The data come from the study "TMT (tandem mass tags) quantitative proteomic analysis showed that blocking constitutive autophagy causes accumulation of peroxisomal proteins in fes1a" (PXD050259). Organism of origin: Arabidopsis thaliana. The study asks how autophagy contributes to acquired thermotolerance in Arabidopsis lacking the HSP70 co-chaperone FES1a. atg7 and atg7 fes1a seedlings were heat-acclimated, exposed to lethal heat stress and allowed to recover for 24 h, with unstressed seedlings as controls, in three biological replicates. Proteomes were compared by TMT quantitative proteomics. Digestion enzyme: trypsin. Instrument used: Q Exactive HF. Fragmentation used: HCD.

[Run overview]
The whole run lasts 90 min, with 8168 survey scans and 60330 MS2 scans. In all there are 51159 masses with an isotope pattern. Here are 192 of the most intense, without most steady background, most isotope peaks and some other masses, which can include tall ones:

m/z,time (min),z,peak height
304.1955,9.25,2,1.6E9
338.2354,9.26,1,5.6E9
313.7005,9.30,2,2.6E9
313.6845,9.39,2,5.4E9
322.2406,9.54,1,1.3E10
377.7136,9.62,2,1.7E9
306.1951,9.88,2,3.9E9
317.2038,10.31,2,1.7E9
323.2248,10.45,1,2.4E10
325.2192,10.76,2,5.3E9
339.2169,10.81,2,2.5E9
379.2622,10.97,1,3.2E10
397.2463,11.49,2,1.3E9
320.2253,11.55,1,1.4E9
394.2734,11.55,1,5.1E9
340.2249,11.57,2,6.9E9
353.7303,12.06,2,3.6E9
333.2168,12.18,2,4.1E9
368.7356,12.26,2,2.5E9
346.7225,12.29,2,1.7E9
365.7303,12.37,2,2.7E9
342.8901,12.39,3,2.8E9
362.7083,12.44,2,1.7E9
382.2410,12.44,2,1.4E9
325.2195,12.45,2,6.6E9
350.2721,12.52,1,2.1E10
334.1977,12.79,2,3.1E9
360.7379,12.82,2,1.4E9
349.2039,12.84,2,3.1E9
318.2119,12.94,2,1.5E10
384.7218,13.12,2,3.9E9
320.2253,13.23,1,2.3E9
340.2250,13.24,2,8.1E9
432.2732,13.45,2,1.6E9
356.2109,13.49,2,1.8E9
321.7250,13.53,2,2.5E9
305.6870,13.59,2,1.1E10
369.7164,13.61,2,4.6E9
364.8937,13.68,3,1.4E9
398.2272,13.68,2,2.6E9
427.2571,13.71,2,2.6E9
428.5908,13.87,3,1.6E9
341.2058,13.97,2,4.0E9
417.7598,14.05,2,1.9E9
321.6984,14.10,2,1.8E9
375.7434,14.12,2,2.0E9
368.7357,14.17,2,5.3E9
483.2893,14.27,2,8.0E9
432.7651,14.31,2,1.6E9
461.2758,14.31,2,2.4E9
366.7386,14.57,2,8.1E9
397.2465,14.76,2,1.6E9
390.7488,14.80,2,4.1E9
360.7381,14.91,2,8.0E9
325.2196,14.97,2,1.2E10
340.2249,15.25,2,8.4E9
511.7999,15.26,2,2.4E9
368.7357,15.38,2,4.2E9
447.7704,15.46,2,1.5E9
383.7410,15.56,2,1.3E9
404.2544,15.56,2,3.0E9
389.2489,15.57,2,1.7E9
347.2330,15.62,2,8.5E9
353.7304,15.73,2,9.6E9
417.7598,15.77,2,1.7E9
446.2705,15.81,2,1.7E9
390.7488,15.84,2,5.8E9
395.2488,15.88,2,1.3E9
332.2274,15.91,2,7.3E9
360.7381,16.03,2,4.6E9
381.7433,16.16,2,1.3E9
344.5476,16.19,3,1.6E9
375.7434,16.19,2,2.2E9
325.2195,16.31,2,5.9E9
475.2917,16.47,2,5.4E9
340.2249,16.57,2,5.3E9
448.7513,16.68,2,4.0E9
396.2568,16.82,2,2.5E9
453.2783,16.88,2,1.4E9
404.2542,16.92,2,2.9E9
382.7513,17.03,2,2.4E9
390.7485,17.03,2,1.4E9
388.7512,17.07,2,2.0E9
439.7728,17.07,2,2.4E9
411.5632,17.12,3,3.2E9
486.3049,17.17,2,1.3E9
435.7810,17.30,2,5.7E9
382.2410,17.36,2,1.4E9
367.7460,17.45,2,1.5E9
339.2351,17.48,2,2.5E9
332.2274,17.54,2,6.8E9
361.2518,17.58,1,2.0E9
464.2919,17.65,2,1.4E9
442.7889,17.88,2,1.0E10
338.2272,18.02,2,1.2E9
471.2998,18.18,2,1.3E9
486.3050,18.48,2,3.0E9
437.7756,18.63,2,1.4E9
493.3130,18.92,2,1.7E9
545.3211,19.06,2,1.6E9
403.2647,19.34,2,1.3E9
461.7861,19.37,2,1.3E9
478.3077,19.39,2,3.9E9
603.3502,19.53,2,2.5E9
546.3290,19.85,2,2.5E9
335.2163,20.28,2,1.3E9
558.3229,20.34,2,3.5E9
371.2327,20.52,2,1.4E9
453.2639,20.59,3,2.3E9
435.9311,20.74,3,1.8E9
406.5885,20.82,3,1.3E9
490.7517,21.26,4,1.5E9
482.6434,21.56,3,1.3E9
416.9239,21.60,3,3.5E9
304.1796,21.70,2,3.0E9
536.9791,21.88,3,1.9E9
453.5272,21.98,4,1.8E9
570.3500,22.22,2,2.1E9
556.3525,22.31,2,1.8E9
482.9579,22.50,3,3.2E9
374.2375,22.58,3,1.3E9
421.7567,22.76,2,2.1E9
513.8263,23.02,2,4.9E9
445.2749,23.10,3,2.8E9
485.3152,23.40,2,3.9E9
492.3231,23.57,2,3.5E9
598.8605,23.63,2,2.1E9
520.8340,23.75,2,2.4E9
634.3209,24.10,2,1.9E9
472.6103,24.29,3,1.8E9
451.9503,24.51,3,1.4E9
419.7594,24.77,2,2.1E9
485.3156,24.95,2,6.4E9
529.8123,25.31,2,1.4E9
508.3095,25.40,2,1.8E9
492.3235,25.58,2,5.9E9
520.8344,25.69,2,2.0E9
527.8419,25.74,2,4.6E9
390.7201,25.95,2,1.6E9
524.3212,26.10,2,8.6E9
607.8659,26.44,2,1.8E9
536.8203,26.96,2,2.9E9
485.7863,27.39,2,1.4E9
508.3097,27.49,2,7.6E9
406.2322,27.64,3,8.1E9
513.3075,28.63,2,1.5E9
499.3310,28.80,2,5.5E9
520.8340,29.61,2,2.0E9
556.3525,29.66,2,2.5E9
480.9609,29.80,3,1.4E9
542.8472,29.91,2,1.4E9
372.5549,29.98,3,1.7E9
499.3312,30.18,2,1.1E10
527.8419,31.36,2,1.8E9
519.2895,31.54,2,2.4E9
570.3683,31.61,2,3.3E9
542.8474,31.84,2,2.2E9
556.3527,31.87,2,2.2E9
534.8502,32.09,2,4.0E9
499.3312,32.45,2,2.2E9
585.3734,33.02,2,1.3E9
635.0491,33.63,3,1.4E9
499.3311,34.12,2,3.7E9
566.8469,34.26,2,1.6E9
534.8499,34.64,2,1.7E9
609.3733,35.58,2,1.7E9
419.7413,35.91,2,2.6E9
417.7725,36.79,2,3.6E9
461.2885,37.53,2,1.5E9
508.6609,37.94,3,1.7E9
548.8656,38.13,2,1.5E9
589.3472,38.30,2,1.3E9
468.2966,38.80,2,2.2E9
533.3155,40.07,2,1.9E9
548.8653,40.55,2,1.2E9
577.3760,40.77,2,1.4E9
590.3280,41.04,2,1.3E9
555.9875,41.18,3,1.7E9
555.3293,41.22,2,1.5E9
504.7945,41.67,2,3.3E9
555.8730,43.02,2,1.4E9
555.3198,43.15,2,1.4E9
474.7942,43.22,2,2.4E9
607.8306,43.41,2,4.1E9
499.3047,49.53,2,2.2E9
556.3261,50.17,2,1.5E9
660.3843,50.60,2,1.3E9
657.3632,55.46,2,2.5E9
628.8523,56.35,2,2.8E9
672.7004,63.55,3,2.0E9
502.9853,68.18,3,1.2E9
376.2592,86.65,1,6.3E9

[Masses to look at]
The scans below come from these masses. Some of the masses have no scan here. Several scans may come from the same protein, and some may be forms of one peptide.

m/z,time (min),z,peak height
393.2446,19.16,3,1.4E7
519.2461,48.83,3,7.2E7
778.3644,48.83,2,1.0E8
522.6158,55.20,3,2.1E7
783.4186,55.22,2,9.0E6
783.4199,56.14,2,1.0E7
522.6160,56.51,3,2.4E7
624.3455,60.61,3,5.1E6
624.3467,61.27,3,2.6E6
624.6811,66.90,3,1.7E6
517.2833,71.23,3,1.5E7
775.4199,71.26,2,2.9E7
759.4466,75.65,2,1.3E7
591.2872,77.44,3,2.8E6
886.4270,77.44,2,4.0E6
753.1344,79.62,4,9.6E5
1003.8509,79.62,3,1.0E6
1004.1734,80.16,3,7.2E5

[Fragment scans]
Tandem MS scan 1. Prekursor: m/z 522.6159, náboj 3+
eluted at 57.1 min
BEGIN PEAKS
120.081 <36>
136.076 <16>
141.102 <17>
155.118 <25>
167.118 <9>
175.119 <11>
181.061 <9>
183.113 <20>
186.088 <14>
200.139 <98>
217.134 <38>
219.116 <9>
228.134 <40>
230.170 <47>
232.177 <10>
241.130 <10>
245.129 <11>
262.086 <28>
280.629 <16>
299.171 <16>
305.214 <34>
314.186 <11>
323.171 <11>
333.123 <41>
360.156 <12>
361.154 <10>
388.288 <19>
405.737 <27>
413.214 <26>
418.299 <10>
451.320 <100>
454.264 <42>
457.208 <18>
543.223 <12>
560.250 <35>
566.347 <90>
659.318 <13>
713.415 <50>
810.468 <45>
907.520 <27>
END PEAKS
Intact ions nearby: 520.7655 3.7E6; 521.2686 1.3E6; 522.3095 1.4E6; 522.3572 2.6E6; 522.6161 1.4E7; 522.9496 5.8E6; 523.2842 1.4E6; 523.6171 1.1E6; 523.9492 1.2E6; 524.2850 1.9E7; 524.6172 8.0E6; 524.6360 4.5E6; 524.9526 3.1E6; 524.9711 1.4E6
Shortlist:
1. NIANM[+15.9949]VPPFDK[+304.2071] (confident)
Source protein: Beta carbonic anhydrase 1, chloroplastic (BCA1, P27140) (or a close relative)
Ion assignments:
BEGIN PEAKS
120.081 <36> [F immonium]
136.076 <16> [none]
141.102 <17> [none]
155.118 <25> [none]
167.118 <9> [none]
175.119 <11> [none]
181.061 <9> [none]
183.113 <20> [none]
186.088 <14> [int(AN)]
200.139 <98> [a2]
217.134 <38> [int(PF-CO)]
219.116 <9> [none]
228.134 <40> [b2]
230.170 <47> [none]
232.177 <10> [none]
241.130 <10> [none]
245.129 <11> [int(PF)]
262.086 <28> [int(NM[+15.9949])]
280.629 <16> [none]
299.171 <16> [b3]
305.214 <34> [tag ion]
314.186 <11> [none]
323.171 <11> [none]
333.123 <41> [int(ANM[+15.9949])]
360.156 <12> [int(PFD)]
361.154 <10> [int(NM[+15.9949]V)]
388.288 <19> [none]
405.737 <27> [y4²⁺]
413.214 <26> [b4]
418.299 <10> [none]
451.320 <100> [y1]
454.264 <42> [y5²⁺]
457.208 <18> [int(PPFD)]
543.223 <12> [b5-NH3]
560.250 <35> [b5]
566.347 <90> [y2]
659.318 <13> [b6]
713.415 <50> [y3]
810.468 <45> [y4]
907.520 <27> [y5]
END PEAKS

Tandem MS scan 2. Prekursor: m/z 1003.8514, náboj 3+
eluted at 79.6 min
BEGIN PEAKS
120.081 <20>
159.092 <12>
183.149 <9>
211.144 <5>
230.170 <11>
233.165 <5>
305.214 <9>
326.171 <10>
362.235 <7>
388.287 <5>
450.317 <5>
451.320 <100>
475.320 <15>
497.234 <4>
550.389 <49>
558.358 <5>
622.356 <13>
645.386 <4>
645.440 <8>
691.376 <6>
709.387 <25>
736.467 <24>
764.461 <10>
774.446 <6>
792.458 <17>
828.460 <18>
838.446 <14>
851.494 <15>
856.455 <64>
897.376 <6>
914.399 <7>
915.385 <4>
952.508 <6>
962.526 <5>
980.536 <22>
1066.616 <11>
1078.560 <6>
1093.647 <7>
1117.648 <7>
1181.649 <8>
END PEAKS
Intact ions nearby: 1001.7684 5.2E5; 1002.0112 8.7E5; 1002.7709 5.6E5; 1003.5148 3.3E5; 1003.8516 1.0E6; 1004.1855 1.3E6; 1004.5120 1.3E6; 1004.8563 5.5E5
Shortlist:
1. [+304.2071]-GLM[+15.9949]SFPLDGNNSTDFIEDWVK[+304.2071] (fairly confident)
Source protein: Beta carbonic anhydrase 1, chloroplastic (BCA1, P27140) (or a close relative)
Ion assignments:
BEGIN PEAKS
120.081 <20> [F immonium]
159.092 <12> [W immonium]
183.149 <9> [int(PL-CO)]
211.144 <5> [int(PL)]
230.170 <11> [none]
233.165 <5> [none]
305.214 <9> [tag ion]
326.171 <10> [int(PLD)]
362.235 <7> [b1]
388.287 <5> [none]
450.317 <5> [none]
451.320 <100> [y1]
475.320 <15> [b2]
497.234 <4> [int(PLDGN)]
550.389 <49> [y2]
558.358 <5> [b3-CH4SO]
622.356 <13> [b3]
645.386 <4> [b4-CH4SO]
645.440 <8> [none]
691.376 <6> [b4-H2O]
709.387 <25> [b4]
736.467 <24> [y3]
764.461 <10> [none]
774.446 <6> [none]
792.458 <17> [b5-CH4SO]
828.460 <18> [a5]
838.446 <14> [b5-H2O]
851.494 <15> [y4]
856.455 <64> [b5]
897.376 <6> [none]
914.399 <7> [none]
915.385 <4> [none]
952.508 <6> [none]
962.526 <5> [y5-H2O]
980.536 <22> [y5]
1066.616 <11> [none]
1078.560 <6> [none]
1093.647 <7> [none]
1117.648 <7> [none]
1181.649 <8> [none]
END PEAKS

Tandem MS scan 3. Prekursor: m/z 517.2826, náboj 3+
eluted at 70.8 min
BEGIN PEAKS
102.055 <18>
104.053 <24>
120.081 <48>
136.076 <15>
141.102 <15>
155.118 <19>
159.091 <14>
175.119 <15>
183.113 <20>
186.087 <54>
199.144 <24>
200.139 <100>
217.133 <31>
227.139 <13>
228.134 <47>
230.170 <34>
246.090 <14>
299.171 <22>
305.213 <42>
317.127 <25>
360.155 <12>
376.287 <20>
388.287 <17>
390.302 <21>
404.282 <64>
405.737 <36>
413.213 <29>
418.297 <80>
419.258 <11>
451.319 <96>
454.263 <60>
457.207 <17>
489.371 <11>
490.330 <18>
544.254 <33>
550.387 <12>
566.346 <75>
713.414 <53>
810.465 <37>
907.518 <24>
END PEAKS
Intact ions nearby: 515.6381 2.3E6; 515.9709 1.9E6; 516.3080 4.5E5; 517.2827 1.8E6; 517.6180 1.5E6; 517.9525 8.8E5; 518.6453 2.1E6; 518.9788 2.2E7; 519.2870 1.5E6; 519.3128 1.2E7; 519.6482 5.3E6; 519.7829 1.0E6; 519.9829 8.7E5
Against scan 1, the neutral mass is about 16.00 Da lighter. Shared peaks include scan 1's b4, y1, y2, y3, y4, y4²⁺, y5 and y5²⁺. Shifted by that mass: scan 1's b5 to 544.254.
Shortlist:
1. NIANMVPPFDK[+304.2071] (confident)
Source protein: Beta carbonic anhydrase 1, chloroplastic (BCA1, P27140) (or a close relative)
Ion assignments:
BEGIN PEAKS
102.055 <18> [none]
104.053 <24> [M immonium]
120.081 <48> [F immonium]
136.076 <15> [none]
141.102 <15> [none]
155.118 <19> [none]
159.091 <14> [none]
175.119 <15> [none]
183.113 <20> [none]
186.087 <54> [int(AN)]
199.144 <24> [none]
200.139 <100> [a2]
217.133 <31> [none]
227.139 <13> [none]
228.134 <47> [b2]
230.170 <34> [none]
246.090 <14> [int(NM)]
299.171 <22> [b3]
305.213 <42> [tag ion]
317.127 <25> [int(ANM)]
360.155 <12> [int(PFD)]
376.287 <20> [none]
388.287 <17> [none]
390.302 <21> [none]
404.282 <64> [none]
405.737 <36> [y4²⁺]
413.213 <29> [b4]
418.297 <80> [none]
419.258 <11> [none]
451.319 <96> [y1]
454.263 <60> [y5²⁺]
457.207 <17> [int(PPFD)]
489.371 <11> [none]
490.330 <18> [none]
544.254 <33> [b5]
550.387 <12> [none]
566.346 <75> [y2]
713.414 <53> [y3]
810.465 <37> [y4]
907.518 <24> [y5]
END PEAKS

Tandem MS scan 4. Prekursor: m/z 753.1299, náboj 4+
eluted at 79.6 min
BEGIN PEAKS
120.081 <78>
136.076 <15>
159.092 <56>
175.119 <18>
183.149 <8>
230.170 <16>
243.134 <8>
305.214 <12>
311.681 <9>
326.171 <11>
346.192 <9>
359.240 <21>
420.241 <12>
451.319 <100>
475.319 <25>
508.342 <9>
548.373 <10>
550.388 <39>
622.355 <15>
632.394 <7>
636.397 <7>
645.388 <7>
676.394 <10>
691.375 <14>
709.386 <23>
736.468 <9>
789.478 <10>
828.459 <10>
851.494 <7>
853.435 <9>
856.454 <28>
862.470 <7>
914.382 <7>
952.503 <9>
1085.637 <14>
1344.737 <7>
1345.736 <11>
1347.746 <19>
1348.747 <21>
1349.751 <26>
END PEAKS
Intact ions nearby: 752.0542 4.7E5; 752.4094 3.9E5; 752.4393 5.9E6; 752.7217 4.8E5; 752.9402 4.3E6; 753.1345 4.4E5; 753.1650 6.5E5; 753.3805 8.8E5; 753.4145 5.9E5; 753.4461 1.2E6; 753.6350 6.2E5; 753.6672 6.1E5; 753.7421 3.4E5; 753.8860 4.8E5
Same neutral mass as scan 2, in a different charge state and at about the same time. Recurring here: that scan's b2, b3, b4, b5, y1, y2, y3 and y4.
Shortlist:
1. [+304.2071]-GLM[+15.9949]SFPLDGNNSTDFIEDWVK[+304.2071] (fairly confident)
Source protein: Beta carbonic anhydrase 1, chloroplastic (BCA1, P27140) (or a close relative)
Ion assignments:
BEGIN PEAKS
120.081 <78> [F immonium]
136.076 <15> [none]
159.092 <56> [W immonium]
175.119 <18> [none]
183.149 <8> [none]
230.170 <16> [none]
243.134 <8> [int(IE)]
305.214 <12> [tag ion]
311.681 <9> [none]
326.171 <11> [int(PLD)]
346.192 <9> [none]
359.240 <21> [none]
420.241 <12> [none]
451.319 <100> [y1]
475.319 <25> [b2]
508.342 <9> [none]
548.373 <10> [none]
550.388 <39> [y2]
622.355 <15> [b3]
632.394 <7> [none]
636.397 <7> [none]
645.388 <7> [b4-CH4SO]
676.394 <10> [none]
691.375 <14> [b4-H2O]
709.386 <23> [b4]
736.468 <9> [y3]
789.478 <10> [none]
828.459 <10> [a5]
851.494 <7> [y4]
853.435 <9> [none]
856.454 <28> [b5]
862.470 <7> [none]
914.382 <7> [none]
952.503 <9> [none]
1085.637 <14> [none]
1344.737 <7> [none]
1345.736 <11> [none]
1347.746 <19> [none]
1348.747 <21> [none]
1349.751 <26> [none]
END PEAKS

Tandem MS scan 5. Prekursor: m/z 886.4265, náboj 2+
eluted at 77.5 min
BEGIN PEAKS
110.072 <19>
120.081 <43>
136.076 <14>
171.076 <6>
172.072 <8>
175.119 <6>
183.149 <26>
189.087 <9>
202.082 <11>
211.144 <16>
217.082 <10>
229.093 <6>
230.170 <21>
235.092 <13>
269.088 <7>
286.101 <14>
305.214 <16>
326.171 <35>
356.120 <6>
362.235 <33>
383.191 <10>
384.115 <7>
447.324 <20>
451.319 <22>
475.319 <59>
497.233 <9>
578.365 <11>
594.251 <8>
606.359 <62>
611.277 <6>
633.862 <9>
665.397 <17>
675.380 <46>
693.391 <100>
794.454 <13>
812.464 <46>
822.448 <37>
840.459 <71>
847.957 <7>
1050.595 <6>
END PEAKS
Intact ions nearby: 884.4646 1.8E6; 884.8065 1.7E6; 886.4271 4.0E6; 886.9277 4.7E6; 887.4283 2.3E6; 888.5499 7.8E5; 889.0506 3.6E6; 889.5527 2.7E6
Shortlist:
1. [+304.2071]-GLMSFPLDGNNSTD (confident)
Source protein: Beta carbonic anhydrase 1, chloroplastic (BCA1, P27140) (or a close relative)
Ion assignments:
BEGIN PEAKS
110.072 <19> [none]
120.081 <43> [F immonium]
136.076 <14> [none]
171.076 <6> [int(ST-H2O)]
172.072 <8> [int(GN)]
175.119 <6> [none]
183.149 <26> [int(PL-CO)]
189.087 <9> [int(ST)]
202.082 <11> [int(NS)]
211.144 <16> [int(PL)]
217.082 <10> [y2-H2O]
229.093 <6> [int(NN)]
230.170 <21> [none]
235.092 <13> [y2]
269.088 <7> [none]
286.101 <14> [none]
305.214 <16> [tag ion]
326.171 <35> [int(PLD)]
356.120 <6> [none]
362.235 <33> [b1]
383.191 <10> [int(PLDG)]
384.115 <7> [none]
447.324 <20> [a2]
451.319 <22> [none]
475.319 <59> [b2]
497.233 <9> [int(PLDGN)]
578.365 <11> [a3]
594.251 <8> [none]
606.359 <62> [b3]
611.277 <6> [int(PLDGNN)]
633.862 <9> [none]
665.397 <17> [a4]
675.380 <46> [b4-H2O]
693.391 <100> [b4]
794.454 <13> [none]
812.464 <46> [a5]
822.448 <37> [b5-H2O]
840.459 <71> [b5]
847.957 <7> [none]
1050.595 <6> [b7]
END PEAKS

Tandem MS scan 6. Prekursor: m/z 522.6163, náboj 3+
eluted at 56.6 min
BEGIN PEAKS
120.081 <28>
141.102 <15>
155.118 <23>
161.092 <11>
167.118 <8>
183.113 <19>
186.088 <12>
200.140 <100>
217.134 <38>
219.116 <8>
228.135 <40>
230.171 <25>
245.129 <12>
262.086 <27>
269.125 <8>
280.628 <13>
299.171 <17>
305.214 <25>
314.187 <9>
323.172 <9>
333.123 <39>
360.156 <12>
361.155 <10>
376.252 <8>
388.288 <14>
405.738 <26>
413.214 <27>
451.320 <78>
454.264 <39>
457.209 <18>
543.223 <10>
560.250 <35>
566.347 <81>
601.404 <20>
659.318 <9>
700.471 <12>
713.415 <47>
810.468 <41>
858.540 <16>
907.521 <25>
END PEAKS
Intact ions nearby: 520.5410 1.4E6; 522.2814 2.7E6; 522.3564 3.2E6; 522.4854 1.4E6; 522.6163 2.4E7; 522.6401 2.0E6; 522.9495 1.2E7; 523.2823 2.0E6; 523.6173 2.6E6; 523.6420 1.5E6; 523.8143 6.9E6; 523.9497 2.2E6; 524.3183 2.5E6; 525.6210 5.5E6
Same precursor as scan 1. Recurring here: that scan's b6, y1, y2, y3, y4, y4²⁺, y5 and y5²⁺.
Shortlist:
1. NIANM[+15.9949]VPPFDK[+304.2071] (confident)
Source protein: Beta carbonic anhydrase 1, chloroplastic (BCA1, P27140) (or a close relative)
Ion assignments:
BEGIN PEAKS
120.081 <28> [F immonium]
141.102 <15> [none]
155.118 <23> [none]
161.092 <11> [none]
167.118 <8> [none]
183.113 <19> [none]
186.088 <12> [int(AN)]
200.140 <100> [a2]
217.134 <38> [int(PF-CO)]
219.116 <8> [none]
228.135 <40> [b2]
230.171 <25> [none]
245.129 <12> [int(PF)]
262.086 <27> [int(NM[+15.9949])]
269.125 <8> [none]
280.628 <13> [none]
299.171 <17> [b3]
305.214 <25> [tag ion]
314.187 <9> [none]
323.172 <9> [none]
333.123 <39> [int(ANM[+15.9949])]
360.156 <12> [int(PFD)]
361.155 <10> [int(NM[+15.9949]V)]
376.252 <8> [none]
388.288 <14> [none]
405.738 <26> [y4²⁺]
413.214 <27> [b4]
451.320 <78> [y1]
454.264 <39> [y5²⁺]
457.209 <18> [int(PPFD)]
543.223 <10> [b5-NH3]
560.250 <35> [b5]
566.347 <81> [y2]
601.404 <20> [none]
659.318 <9> [b6]
700.471 <12> [none]
713.415 <47> [y3]
810.468 <41> [y4]
858.540 <16> [none]
907.521 <25> [y5]
END PEAKS

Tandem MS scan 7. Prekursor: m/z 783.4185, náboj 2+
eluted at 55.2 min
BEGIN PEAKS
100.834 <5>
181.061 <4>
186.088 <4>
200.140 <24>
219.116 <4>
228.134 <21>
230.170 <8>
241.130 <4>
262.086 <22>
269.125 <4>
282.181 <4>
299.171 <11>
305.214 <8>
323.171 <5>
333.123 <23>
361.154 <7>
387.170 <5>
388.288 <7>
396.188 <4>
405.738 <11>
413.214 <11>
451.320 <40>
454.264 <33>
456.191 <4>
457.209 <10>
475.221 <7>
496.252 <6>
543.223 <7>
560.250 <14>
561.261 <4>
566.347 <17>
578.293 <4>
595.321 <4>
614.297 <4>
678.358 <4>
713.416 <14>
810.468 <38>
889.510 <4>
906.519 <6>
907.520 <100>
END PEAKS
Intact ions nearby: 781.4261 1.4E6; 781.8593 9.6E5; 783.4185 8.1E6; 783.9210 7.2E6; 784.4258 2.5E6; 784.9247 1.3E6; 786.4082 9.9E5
Same neutral mass as scan 1, in a different charge state, but 2 min earlier. Shared peaks include that scan's b4, b5, y1, y2, y3, y4, y5 and y5²⁺.
Shortlist:
1. NIANM[+15.9949]VPPFDK[+304.2071] (confident)
Source protein: Beta carbonic anhydrase 1, chloroplastic (BCA1, P27140) (or a close relative)
Ion assignments:
BEGIN PEAKS
100.834 <5> [none]
181.061 <4> [none]
186.088 <4> [int(AN)]
200.140 <24> [a2]
219.116 <4> [none]
228.134 <21> [b2]
230.170 <8> [none]
241.130 <4> [none]
262.086 <22> [int(NM[+15.9949])]
269.125 <4> [none]
282.181 <4> [none]
299.171 <11> [b3]
305.214 <8> [tag ion]
323.171 <5> [none]
333.123 <23> [int(ANM[+15.9949])]
361.154 <7> [int(NM[+15.9949]V)]
387.170 <5> [none]
388.288 <7> [none]
396.188 <4> [b4-NH3]
405.738 <11> [none]
413.214 <11> [b4]
451.320 <40> [y1]
454.264 <33> [y5²⁺]
456.191 <4> [none]
457.209 <10> [int(PPFD)]
475.221 <7> [none]
496.252 <6> [b5-CH4SO]
543.223 <7> [b5-NH3]
560.250 <14> [b5]
561.261 <4> [none]
566.347 <17> [y2]
578.293 <4> [none]
595.321 <4> [b6-CH4SO]
614.297 <4> [none]
678.358 <4> [none]
713.416 <14> [y3]
810.468 <38> [y4]
889.510 <4> [y5-H2O]
906.519 <6> [none]
907.520 <100> [y5]
END PEAKS

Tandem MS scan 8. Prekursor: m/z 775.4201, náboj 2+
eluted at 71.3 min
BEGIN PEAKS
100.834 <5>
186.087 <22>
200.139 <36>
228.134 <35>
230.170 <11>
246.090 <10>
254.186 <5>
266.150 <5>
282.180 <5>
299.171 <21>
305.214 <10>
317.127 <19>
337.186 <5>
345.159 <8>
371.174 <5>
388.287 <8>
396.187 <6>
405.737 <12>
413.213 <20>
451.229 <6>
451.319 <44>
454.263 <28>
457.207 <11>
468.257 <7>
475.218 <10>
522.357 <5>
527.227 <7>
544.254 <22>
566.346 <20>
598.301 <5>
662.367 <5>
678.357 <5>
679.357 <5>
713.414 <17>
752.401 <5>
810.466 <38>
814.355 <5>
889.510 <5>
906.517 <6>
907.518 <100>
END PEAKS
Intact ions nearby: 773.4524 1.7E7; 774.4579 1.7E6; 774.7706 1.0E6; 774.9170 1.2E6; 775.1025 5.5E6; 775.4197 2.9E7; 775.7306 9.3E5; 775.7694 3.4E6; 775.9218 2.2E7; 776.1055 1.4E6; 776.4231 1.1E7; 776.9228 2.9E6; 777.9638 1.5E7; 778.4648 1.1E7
Same neutral mass as scan 3, at another charge and at about the same time. Recurring here: scan 3's b4, b5, y1, y2, y3, y4, y5 and y5²⁺.
Shortlist:
1. NIANMVPPFDK[+304.2071] (confident)
Source protein: Beta carbonic anhydrase 1, chloroplastic (BCA1, P27140) (or a close relative)
Ion assignments:
BEGIN PEAKS
100.834 <5> [none]
186.087 <22> [int(AN)]
200.139 <36> [a2]
228.134 <35> [b2]
230.170 <11> [none]
246.090 <10> [int(NM)]
254.186 <5> [none]
266.150 <5> [none]
282.180 <5> [none]
299.171 <21> [b3]
305.214 <10> [tag ion]
317.127 <19> [int(ANM)]
337.186 <5> [none]
345.159 <8> [int(NMV)]
371.174 <5> [none]
388.287 <8> [none]
396.187 <6> [b4-NH3]
405.737 <12> [none]
413.213 <20> [b4]
451.229 <6> [none]
451.319 <44> [y1]
454.263 <28> [y5²⁺]
457.207 <11> [int(PPFD)]
468.257 <7> [none]
475.218 <10> [none]
522.357 <5> [none]
527.227 <7> [b5-NH3]
544.254 <22> [b5]
566.346 <20> [y2]
598.301 <5> [none]
662.367 <5> [none]
678.357 <5> [none]
679.357 <5> [none]
713.414 <17> [y3]
752.401 <5> [none]
810.466 <38> [y4]
814.355 <5> [none]
889.510 <5> [y5-H2O]
906.517 <6> [none]
907.518 <100> [y5]
END PEAKS

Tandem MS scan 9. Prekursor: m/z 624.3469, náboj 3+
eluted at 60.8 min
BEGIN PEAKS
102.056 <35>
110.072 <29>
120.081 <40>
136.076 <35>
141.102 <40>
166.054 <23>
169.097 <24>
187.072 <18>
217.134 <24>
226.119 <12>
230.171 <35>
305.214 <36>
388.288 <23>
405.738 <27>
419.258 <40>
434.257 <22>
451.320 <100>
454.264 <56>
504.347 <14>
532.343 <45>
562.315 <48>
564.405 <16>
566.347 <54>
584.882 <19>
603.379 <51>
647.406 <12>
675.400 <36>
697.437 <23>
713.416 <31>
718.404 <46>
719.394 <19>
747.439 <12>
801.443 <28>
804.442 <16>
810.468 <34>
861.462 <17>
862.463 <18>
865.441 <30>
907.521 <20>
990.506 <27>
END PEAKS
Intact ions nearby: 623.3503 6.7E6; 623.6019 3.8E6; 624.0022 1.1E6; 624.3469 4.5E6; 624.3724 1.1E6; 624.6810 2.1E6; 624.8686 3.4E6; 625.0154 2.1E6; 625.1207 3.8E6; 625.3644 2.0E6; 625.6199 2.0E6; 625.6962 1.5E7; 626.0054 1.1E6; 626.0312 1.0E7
Relative to scan 6, this peptide measures about 305.19 Da heavier. The peaks in common include scan 6's y1, y2, y3, y4, y4²⁺, y5 and y5²⁺. Moved by the same mass: that scan's b4 to 718.404, b5 to 865.441.
Shortlist:
1. [+304.2071]-NIAN[+0.9840]M[+15.9949]VPPFDK[+304.2071] (confident)
Source protein: Beta carbonic anhydrase 1, chloroplastic (BCA1, P27140) (or a close relative)
Ion assignments:
BEGIN PEAKS
102.056 <35> [none]
110.072 <29> [none]
120.081 <40> [F immonium]
136.076 <35> [none]
141.102 <40> [none]
166.054 <23> [none]
169.097 <24> [none]
187.072 <18> [int(AN[+0.9840])]
217.134 <24> [none]
226.119 <12> [none]
230.171 <35> [none]
305.214 <36> [tag ion]
388.288 <23> [none]
405.738 <27> [y4²⁺]
419.258 <40> [b1]
434.257 <22> [none]
451.320 <100> [y1]
454.264 <56> [y5²⁺]
504.347 <14> [a2]
532.343 <45> [b2]
562.315 <48> [none]
564.405 <16> [none]
566.347 <54> [y2]
584.882 <19> [none]
603.379 <51> [b3]
647.406 <12> [none]
675.400 <36> [none]
697.437 <23> [none]
713.416 <31> [y3]
718.404 <46> [b4]
719.394 <19> [none]
747.439 <12> [none]
801.443 <28> [b5-CH4SO]
804.442 <16> [none]
810.468 <34> [y4]
861.462 <17> [none]
862.463 <18> [none]
865.441 <30> [b5]
907.521 <20> [y5]
990.506 <27> [none]
END PEAKS

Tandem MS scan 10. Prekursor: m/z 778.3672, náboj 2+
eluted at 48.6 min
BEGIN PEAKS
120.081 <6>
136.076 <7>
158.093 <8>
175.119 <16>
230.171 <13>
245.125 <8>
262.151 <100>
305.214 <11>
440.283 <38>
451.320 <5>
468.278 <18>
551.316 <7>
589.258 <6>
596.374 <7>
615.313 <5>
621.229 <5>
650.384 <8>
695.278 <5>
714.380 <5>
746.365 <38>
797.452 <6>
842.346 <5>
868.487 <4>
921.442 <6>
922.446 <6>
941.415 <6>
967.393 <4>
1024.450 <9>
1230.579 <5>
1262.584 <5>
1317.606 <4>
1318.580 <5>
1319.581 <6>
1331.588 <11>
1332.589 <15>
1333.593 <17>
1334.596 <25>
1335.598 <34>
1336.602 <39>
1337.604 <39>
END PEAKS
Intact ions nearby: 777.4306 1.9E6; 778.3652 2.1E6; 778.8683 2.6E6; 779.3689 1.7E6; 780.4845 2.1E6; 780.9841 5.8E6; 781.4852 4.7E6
Shortlist:
1. [+304.2071]-YM[+15.9949]VFAC[+57.0215]SDSR (confident)
Source protein: Beta carbonic anhydrase 1, chloroplastic (BCA1, P27140) (or a close relative)
Ion assignments:
BEGIN PEAKS
120.081 <6> [F immonium]
136.076 <7> [Y immonium]
158.093 <8> [y1-NH3]
175.119 <16> [y1]
230.171 <13> [none]
245.125 <8> [y2-NH3]
262.151 <100> [y2]
305.214 <11> [tag ion]
440.283 <38> [a1]
451.320 <5> [none]
468.278 <18> [b1]
551.316 <7> [b2-CH4SO]
589.258 <6> [none]
596.374 <7> [none]
615.313 <5> [b2]
621.229 <5> [none]
650.384 <8> [b3-CH4SO]
695.278 <5> [y6]
714.380 <5> [b3]
746.365 <38> [p-CH4SO²⁺]
797.452 <6> [b4-CH4SO]
842.346 <5> [y7]
868.487 <4> [b5-CH4SO]
921.442 <6> [none]
922.446 <6> [none]
941.415 <6> [y8]
967.393 <4> [none]
1024.450 <9> [y9-CH4SO]
1230.579 <5> [b8-CH4SO]
1262.584 <5> [none]
1317.606 <4> [b9-CH4SO]
1318.580 <5> [none]
1319.581 <6> [none]
1331.588 <11> [none]
1332.589 <15> [none]
1333.593 <17> [none]
1334.596 <25> [none]
1335.598 <34> [none]
1336.602 <39> [none]
1337.604 <39> [none]
END PEAKS

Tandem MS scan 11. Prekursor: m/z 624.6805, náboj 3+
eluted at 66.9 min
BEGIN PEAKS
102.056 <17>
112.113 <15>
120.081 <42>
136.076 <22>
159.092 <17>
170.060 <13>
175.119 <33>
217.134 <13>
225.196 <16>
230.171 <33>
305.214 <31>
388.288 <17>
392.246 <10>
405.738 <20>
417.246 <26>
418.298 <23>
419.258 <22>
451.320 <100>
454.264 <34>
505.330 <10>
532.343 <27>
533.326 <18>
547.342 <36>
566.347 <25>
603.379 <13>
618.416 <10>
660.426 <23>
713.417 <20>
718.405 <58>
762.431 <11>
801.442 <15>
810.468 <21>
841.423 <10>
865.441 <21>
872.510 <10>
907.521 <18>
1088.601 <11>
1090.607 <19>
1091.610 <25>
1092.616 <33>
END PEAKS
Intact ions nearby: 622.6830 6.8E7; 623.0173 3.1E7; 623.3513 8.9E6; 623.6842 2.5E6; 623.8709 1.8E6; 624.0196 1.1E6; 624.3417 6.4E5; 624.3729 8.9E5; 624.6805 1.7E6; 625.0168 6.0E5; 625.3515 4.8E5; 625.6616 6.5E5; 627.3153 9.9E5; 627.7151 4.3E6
Shortlist:
1. [+304.2071]-NIAN[+0.9840]M[+15.9949]VPPFDK[+304.2071] as its M+1 isotope (fairly confident)
Source protein: Beta carbonic anhydrase 1, chloroplastic (BCA1, P27140) (or a close relative)
Ion assignments:
BEGIN PEAKS
102.056 <17> [none]
112.113 <15> [none]
120.081 <42> [F immonium]
136.076 <22> [none]
159.092 <17> [none]
170.060 <13> [none]
175.119 <33> [none]
217.134 <13> [none]
225.196 <16> [none]
230.171 <33> [none]
305.214 <31> [tag ion]
388.288 <17> [none]
392.246 <10> [none]
405.738 <20> [y4²⁺]
417.246 <26> [none]
418.298 <23> [none]
419.258 <22> [b1]
451.320 <100> [y1]
454.264 <34> [y5²⁺]
505.330 <10> [none]
532.343 <27> [b2]
533.326 <18> [none]
547.342 <36> [none]
566.347 <25> [y2]
603.379 <13> [b3]
618.416 <10> [none]
660.426 <23> [none]
713.417 <20> [y3]
718.405 <58> [b4]
762.431 <11> [none]
801.442 <15> [b5-CH4SO]
810.468 <21> [y4]
841.423 <10> [none]
865.441 <21> [b5]
872.510 <10> [none]
907.521 <18> [y5]
1088.601 <11> [none]
1090.607 <19> [none]
1091.610 <25> [none]
1092.616 <33> [none]
END PEAKS

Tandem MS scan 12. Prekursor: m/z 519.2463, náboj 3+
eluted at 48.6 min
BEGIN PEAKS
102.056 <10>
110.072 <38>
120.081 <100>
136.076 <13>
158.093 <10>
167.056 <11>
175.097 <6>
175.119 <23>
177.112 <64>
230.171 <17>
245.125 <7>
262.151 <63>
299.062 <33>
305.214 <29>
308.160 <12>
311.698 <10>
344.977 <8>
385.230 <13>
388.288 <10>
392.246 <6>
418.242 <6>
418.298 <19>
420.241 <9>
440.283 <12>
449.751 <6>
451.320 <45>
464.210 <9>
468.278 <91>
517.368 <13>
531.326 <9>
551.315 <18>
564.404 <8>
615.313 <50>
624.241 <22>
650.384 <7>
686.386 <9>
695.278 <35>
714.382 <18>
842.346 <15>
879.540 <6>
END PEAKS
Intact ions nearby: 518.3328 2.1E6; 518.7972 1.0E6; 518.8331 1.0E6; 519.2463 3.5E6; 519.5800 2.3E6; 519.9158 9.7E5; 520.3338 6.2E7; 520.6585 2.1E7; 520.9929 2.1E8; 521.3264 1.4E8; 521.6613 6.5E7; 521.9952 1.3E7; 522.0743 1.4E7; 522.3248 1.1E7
Same neutral mass as scan 10, at another charge and at about the same time. The peaks in common include scan 10's b1, b2, b3, y1, y2, y6 and y7.
Shortlist:
1. [+304.2071]-YM[+15.9949]VFAC[+57.0215]SDSR (confident)
Source protein: Beta carbonic anhydrase 1, chloroplastic (BCA1, P27140) (or a close relative)
Ion assignments:
BEGIN PEAKS
102.056 <10> [none]
110.072 <38> [none]
120.081 <100> [F immonium]
136.076 <13> [Y immonium]
158.093 <10> [y1-NH3]
167.056 <11> [none]
175.097 <6> [none]
175.119 <23> [y1]
177.112 <64> [none]
230.171 <17> [none]
245.125 <7> [y2-NH3]
262.151 <63> [y2]
299.062 <33> [none]
305.214 <29> [tag ion]
308.160 <12> [none]
311.698 <10> [none]
344.977 <8> [none]
385.230 <13> [none]
388.288 <10> [none]
392.246 <6> [none]
418.242 <6> [none]
418.298 <19> [none]
420.241 <9> [none]
440.283 <12> [a1]
449.751 <6> [none]
451.320 <45> [none]
464.210 <9> [y4]
468.278 <91> [b1]
517.368 <13> [none]
531.326 <9> [none]
551.315 <18> [b2-CH4SO]
564.404 <8> [none]
615.313 <50> [b2]
624.241 <22> [y5]
650.384 <7> [b3-CH4SO]
686.386 <9> [a3]
695.278 <35> [y6]
714.382 <18> [b3]
842.346 <15> [y7]
879.540 <6> [none]
END PEAKS

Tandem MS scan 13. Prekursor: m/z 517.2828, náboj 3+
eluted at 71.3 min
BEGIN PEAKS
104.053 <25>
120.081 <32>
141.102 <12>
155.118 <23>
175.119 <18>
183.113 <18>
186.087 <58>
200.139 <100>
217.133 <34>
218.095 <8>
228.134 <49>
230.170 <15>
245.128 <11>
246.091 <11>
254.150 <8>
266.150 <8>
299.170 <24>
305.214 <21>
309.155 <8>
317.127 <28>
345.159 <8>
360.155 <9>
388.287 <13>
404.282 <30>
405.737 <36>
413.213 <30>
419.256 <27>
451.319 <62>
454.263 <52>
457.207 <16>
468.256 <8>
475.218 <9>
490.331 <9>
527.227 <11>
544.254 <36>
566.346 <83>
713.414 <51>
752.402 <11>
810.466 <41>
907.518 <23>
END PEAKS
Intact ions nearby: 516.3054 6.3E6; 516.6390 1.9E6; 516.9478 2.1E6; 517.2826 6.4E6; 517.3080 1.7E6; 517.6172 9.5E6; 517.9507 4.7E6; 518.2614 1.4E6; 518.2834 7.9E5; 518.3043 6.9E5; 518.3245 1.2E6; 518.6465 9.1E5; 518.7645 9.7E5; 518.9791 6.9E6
Same precursor as scan 3. Shared peaks include that scan's b5, y1, y2, y3, y4, y4²⁺, y5 and y5²⁺.
Shortlist:
1. NIANMVPPFDK[+304.2071] (confident)
Source protein: Beta carbonic anhydrase 1, chloroplastic (BCA1, P27140) (or a close relative)
Ion assignments:
BEGIN PEAKS
104.053 <25> [M immonium]
120.081 <32> [F immonium]
141.102 <12> [none]
155.118 <23> [none]
175.119 <18> [none]
183.113 <18> [none]
186.087 <58> [int(AN)]
200.139 <100> [a2]
217.133 <34> [int(PF-CO)]
218.095 <8> [int(NM-CO)]
228.134 <49> [b2]
230.170 <15> [none]
245.128 <11> [int(PF)]
246.091 <11> [int(NM)]
254.150 <8> [none]
266.150 <8> [none]
299.170 <24> [b3]
305.214 <21> [tag ion]
309.155 <8> [none]
317.127 <28> [int(ANM)]
345.159 <8> [int(NMV)]
360.155 <9> [int(PFD)]
388.287 <13> [none]
404.282 <30> [none]
405.737 <36> [y4²⁺]
413.213 <30> [b4]
419.256 <27> [none]
451.319 <62> [y1]
454.263 <52> [y5²⁺]
457.207 <16> [int(PPFD)]
468.256 <8> [none]
475.218 <9> [none]
490.331 <9> [none]
527.227 <11> [b5-NH3]
544.254 <36> [b5]
566.346 <83> [y2]
713.414 <51> [y3]
752.402 <11> [none]
810.466 <41> [y4]
907.518 <23> [y5]
END PEAKS

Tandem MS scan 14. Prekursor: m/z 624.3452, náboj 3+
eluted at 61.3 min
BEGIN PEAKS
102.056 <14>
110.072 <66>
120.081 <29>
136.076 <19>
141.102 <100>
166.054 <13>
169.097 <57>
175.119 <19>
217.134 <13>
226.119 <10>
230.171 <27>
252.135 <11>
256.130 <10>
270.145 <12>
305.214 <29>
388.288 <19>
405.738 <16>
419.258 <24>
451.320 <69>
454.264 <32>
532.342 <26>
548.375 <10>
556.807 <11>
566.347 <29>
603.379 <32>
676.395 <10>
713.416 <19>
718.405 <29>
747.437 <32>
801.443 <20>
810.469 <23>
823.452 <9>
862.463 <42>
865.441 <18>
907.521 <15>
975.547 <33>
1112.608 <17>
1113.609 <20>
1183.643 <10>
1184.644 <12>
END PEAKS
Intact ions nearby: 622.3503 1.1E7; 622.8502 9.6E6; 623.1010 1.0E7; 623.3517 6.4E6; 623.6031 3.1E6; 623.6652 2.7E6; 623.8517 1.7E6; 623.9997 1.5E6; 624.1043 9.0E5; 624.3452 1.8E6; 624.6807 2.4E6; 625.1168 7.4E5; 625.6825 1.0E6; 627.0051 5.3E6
Same precursor as scan 9. Recurring here: scan 9's b5, y1, y2, y3, y4, y4²⁺, y5 and y5²⁺.
Shortlist:
1. [+304.2071]-NIAN[+0.9840]M[+15.9949]VPPFDK[+304.2071] (confident)
Source protein: Beta carbonic anhydrase 1, chloroplastic (BCA1, P27140) (or a close relative)
Ion assignments:
BEGIN PEAKS
102.056 <14> [none]
110.072 <66> [none]
120.081 <29> [F immonium]
136.076 <19> [none]
141.102 <100> [none]
166.054 <13> [none]
169.097 <57> [none]
175.119 <19> [none]
217.134 <13> [none]
226.119 <10> [none]
230.171 <27> [none]
252.135 <11> [none]
256.130 <10> [none]
270.145 <12> [none]
305.214 <29> [tag ion]
388.288 <19> [none]
405.738 <16> [y4²⁺]
419.258 <24> [b1]
451.320 <69> [y1]
454.264 <32> [y5²⁺]
532.342 <26> [b2]
548.375 <10> [none]
556.807 <11> [none]
566.347 <29> [y2]
603.379 <32> [b3]
676.395 <10> [none]
713.416 <19> [y3]
718.405 <29> [b4]
747.437 <32> [none]
801.443 <20> [b5-CH4SO]
810.469 <23> [y4]
823.452 <9> [none]
862.463 <42> [none]
865.441 <18> [b5]
907.521 <15> [y5]
975.547 <33> [none]
1112.608 <17> [none]
1113.609 <20> [none]
1183.643 <10> [none]
1184.644 <12> [none]
END PEAKS

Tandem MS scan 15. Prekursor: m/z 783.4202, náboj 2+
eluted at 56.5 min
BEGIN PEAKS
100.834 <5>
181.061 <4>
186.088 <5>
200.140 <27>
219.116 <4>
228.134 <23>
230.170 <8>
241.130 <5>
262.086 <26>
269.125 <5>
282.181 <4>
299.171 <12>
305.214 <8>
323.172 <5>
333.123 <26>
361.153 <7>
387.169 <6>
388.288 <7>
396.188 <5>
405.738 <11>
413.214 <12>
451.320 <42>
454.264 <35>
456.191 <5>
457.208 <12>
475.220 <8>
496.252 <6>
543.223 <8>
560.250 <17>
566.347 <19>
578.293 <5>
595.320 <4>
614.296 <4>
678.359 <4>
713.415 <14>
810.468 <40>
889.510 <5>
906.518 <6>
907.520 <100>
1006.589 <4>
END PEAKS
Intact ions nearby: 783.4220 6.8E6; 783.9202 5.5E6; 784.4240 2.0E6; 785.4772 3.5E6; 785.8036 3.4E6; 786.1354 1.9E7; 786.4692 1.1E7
The same neutral mass as scan 1, in a different charge state. Recurring here: that scan's b4, b5, y1, y2, y3, y4, y5 and y5²⁺.
Shortlist:
1. NIANM[+15.9949]VPPFDK[+304.2071] (confident)
Source protein: Beta carbonic anhydrase 1, chloroplastic (BCA1, P27140) (or a close relative)
Ion assignments:
BEGIN PEAKS
100.834 <5> [none]
181.061 <4> [none]
186.088 <5> [int(AN)]
200.140 <27> [a2]
219.116 <4> [none]
228.134 <23> [b2]
230.170 <8> [none]
241.130 <5> [none]
262.086 <26> [int(NM[+15.9949])]
269.125 <5> [none]
282.181 <4> [none]
299.171 <12> [b3]
305.214 <8> [tag ion]
323.172 <5> [none]
333.123 <26> [int(ANM[+15.9949])]
361.153 <7> [int(NM[+15.9949]V)]
387.169 <6> [none]
388.288 <7> [none]
396.188 <5> [b4-NH3]
405.738 <11> [none]
413.214 <12> [b4]
451.320 <42> [y1]
454.264 <35> [y5²⁺]
456.191 <5> [none]
457.208 <12> [int(PPFD)]
475.220 <8> [none]
496.252 <6> [b5-CH4SO]
543.223 <8> [b5-NH3]
560.250 <17> [b5]
566.347 <19> [y2]
578.293 <5> [none]
595.320 <4> [b6-CH4SO]
614.296 <4> [none]
678.359 <4> [none]
713.415 <14> [y3]
810.468 <40> [y4]
889.510 <5> [y5-H2O]
906.518 <6> [none]
907.520 <100> [y5]
1006.589 <4> [y6]
END PEAKS

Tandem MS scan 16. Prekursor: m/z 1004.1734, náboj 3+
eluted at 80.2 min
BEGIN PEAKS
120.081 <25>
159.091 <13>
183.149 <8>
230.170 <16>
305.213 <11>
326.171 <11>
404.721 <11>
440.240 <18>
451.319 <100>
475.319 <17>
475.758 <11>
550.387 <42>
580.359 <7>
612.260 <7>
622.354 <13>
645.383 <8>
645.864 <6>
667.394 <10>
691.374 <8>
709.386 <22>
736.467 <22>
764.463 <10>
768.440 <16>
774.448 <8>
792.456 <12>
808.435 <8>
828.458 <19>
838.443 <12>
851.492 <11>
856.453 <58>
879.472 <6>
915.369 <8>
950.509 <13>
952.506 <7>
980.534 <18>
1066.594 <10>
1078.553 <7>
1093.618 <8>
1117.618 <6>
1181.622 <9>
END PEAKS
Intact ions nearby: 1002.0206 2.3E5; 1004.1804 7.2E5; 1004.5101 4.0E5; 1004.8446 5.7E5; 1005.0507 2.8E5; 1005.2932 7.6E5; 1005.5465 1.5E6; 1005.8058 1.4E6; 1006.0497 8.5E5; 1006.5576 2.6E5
Shortlist:
1. [+304.2071]-GLM[+15.9949]SFPLDGNN[+0.9840]STDFIEDWVK[+304.2071] (doubtful)
2. [+304.2071]-GLM[+15.9949]SFPLDGN[+0.9840]NSTDFIEDWVK[+304.2071] (doubtful)
3. [+304.2071]-GLM[+15.9949]SFPLDGNNSTDFIEDWVK[+304.2071] as its M+1 isotope (doubtful)
Source protein: Beta carbonic anhydrase 1, chloroplastic (BCA1, P27140) (or a close relative)
Ion assignments (first sequence):
BEGIN PEAKS
120.081 <25> [F immonium]
159.091 <13> [W immonium]
183.149 <8> [none]
230.170 <16> [none]
305.213 <11> [tag ion]
326.171 <11> [int(PLD)]
404.721 <11> [none]
440.240 <18> [none]
451.319 <100> [y1]
475.319 <17> [b2]
475.758 <11> [none]
550.387 <42> [y2]
580.359 <7> [none]
612.260 <7> [int(PLDGNN[+0.9840])]
622.354 <13> [b3]
645.383 <8> [none]
645.864 <6> [none]
667.394 <10> [none]
691.374 <8> [b4-H2O]
709.386 <22> [b4]
736.467 <22> [y3]
764.463 <10> [none]
768.440 <16> [none]
774.448 <8> [none]
792.456 <12> [b5-CH4SO]
808.435 <8> [none]
828.458 <19> [a5]
838.443 <12> [b5-H2O]
851.492 <11> [y4]
856.453 <58> [b5]
879.472 <6> [none]
915.369 <8> [none]
950.509 <13> [none]
952.506 <7> [none]
980.534 <18> [y5]
1066.594 <10> [b7]
1078.553 <7> [none]
1093.618 <8> [y6]
1117.618 <6> [b8-CH4SO]
1181.622 <9> [b8]
END PEAKS

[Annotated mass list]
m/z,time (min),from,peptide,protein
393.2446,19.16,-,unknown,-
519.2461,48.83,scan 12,[+304.2071]-YM[+15.9949]VFAC[+57.0215]SDSR,BCA1 (or a close relative)
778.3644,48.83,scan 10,[+304.2071]-YM[+15.9949]VFAC[+57.0215]SDSR,BCA1 (or a close relative)
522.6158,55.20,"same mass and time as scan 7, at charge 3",NIANM[+15.9949]VPPFDK[+304.2071],BCA1 (or a close relative)
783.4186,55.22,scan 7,NIANM[+15.9949]VPPFDK[+304.2071],BCA1 (or a close relative)
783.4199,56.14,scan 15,NIANM[+15.9949]VPPFDK[+304.2071],BCA1 (or a close relative)
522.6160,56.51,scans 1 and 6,NIANM[+15.9949]VPPFDK[+304.2071],BCA1 (or a close relative)
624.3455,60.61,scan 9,[+304.2071]-NIAN[+0.9840]M[+15.9949]VPPFDK[+304.2071],BCA1 (or a close relative)
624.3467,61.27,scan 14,[+304.2071]-NIAN[+0.9840]M[+15.9949]VPPFDK[+304.2071],BCA1 (or a close relative)
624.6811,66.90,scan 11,[+304.2071]-NIAN[+0.9840]M[+15.9949]VPPFDK[+304.2071] as its M+1 isotope,BCA1 (or a close relative)
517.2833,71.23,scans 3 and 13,NIANMVPPFDK[+304.2071],BCA1 (or a close relative)
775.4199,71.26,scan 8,NIANMVPPFDK[+304.2071],BCA1 (or a close relative)
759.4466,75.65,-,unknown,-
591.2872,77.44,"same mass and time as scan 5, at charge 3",[+304.2071]-GLMSFPLDGNNSTD,BCA1 (or a close relative)
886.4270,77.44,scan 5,[+304.2071]-GLMSFPLDGNNSTD,BCA1 (or a close relative)
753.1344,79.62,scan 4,[+304.2071]-GLM[+15.9949]SFPLDGNNSTDFIEDWVK[+304.2071],BCA1 (or a close relative)
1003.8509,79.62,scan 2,[+304.2071]-GLM[+15.9949]SFPLDGNNSTDFIEDWVK[+304.2071],BCA1 (or a close relative)
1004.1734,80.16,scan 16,[+304.2071]-GLM[+15.9949]SFPLDGNN[+0.9840]STDFIEDWVK[+304.2071] (uncertain),BCA1 (or a close relative)

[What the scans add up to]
- Scans 1, 2, 3, 4, 5, 6, 7, 8, 9, 10, 11, 12, 13, 14, 15 and 16: 4 peptides of Beta carbonic anhydrase 1, chloroplastic (BCA1, P27140). These scans cover residues 162-171, 190-200 and 235-255 of its 347 residues. Each could also come from a close relative.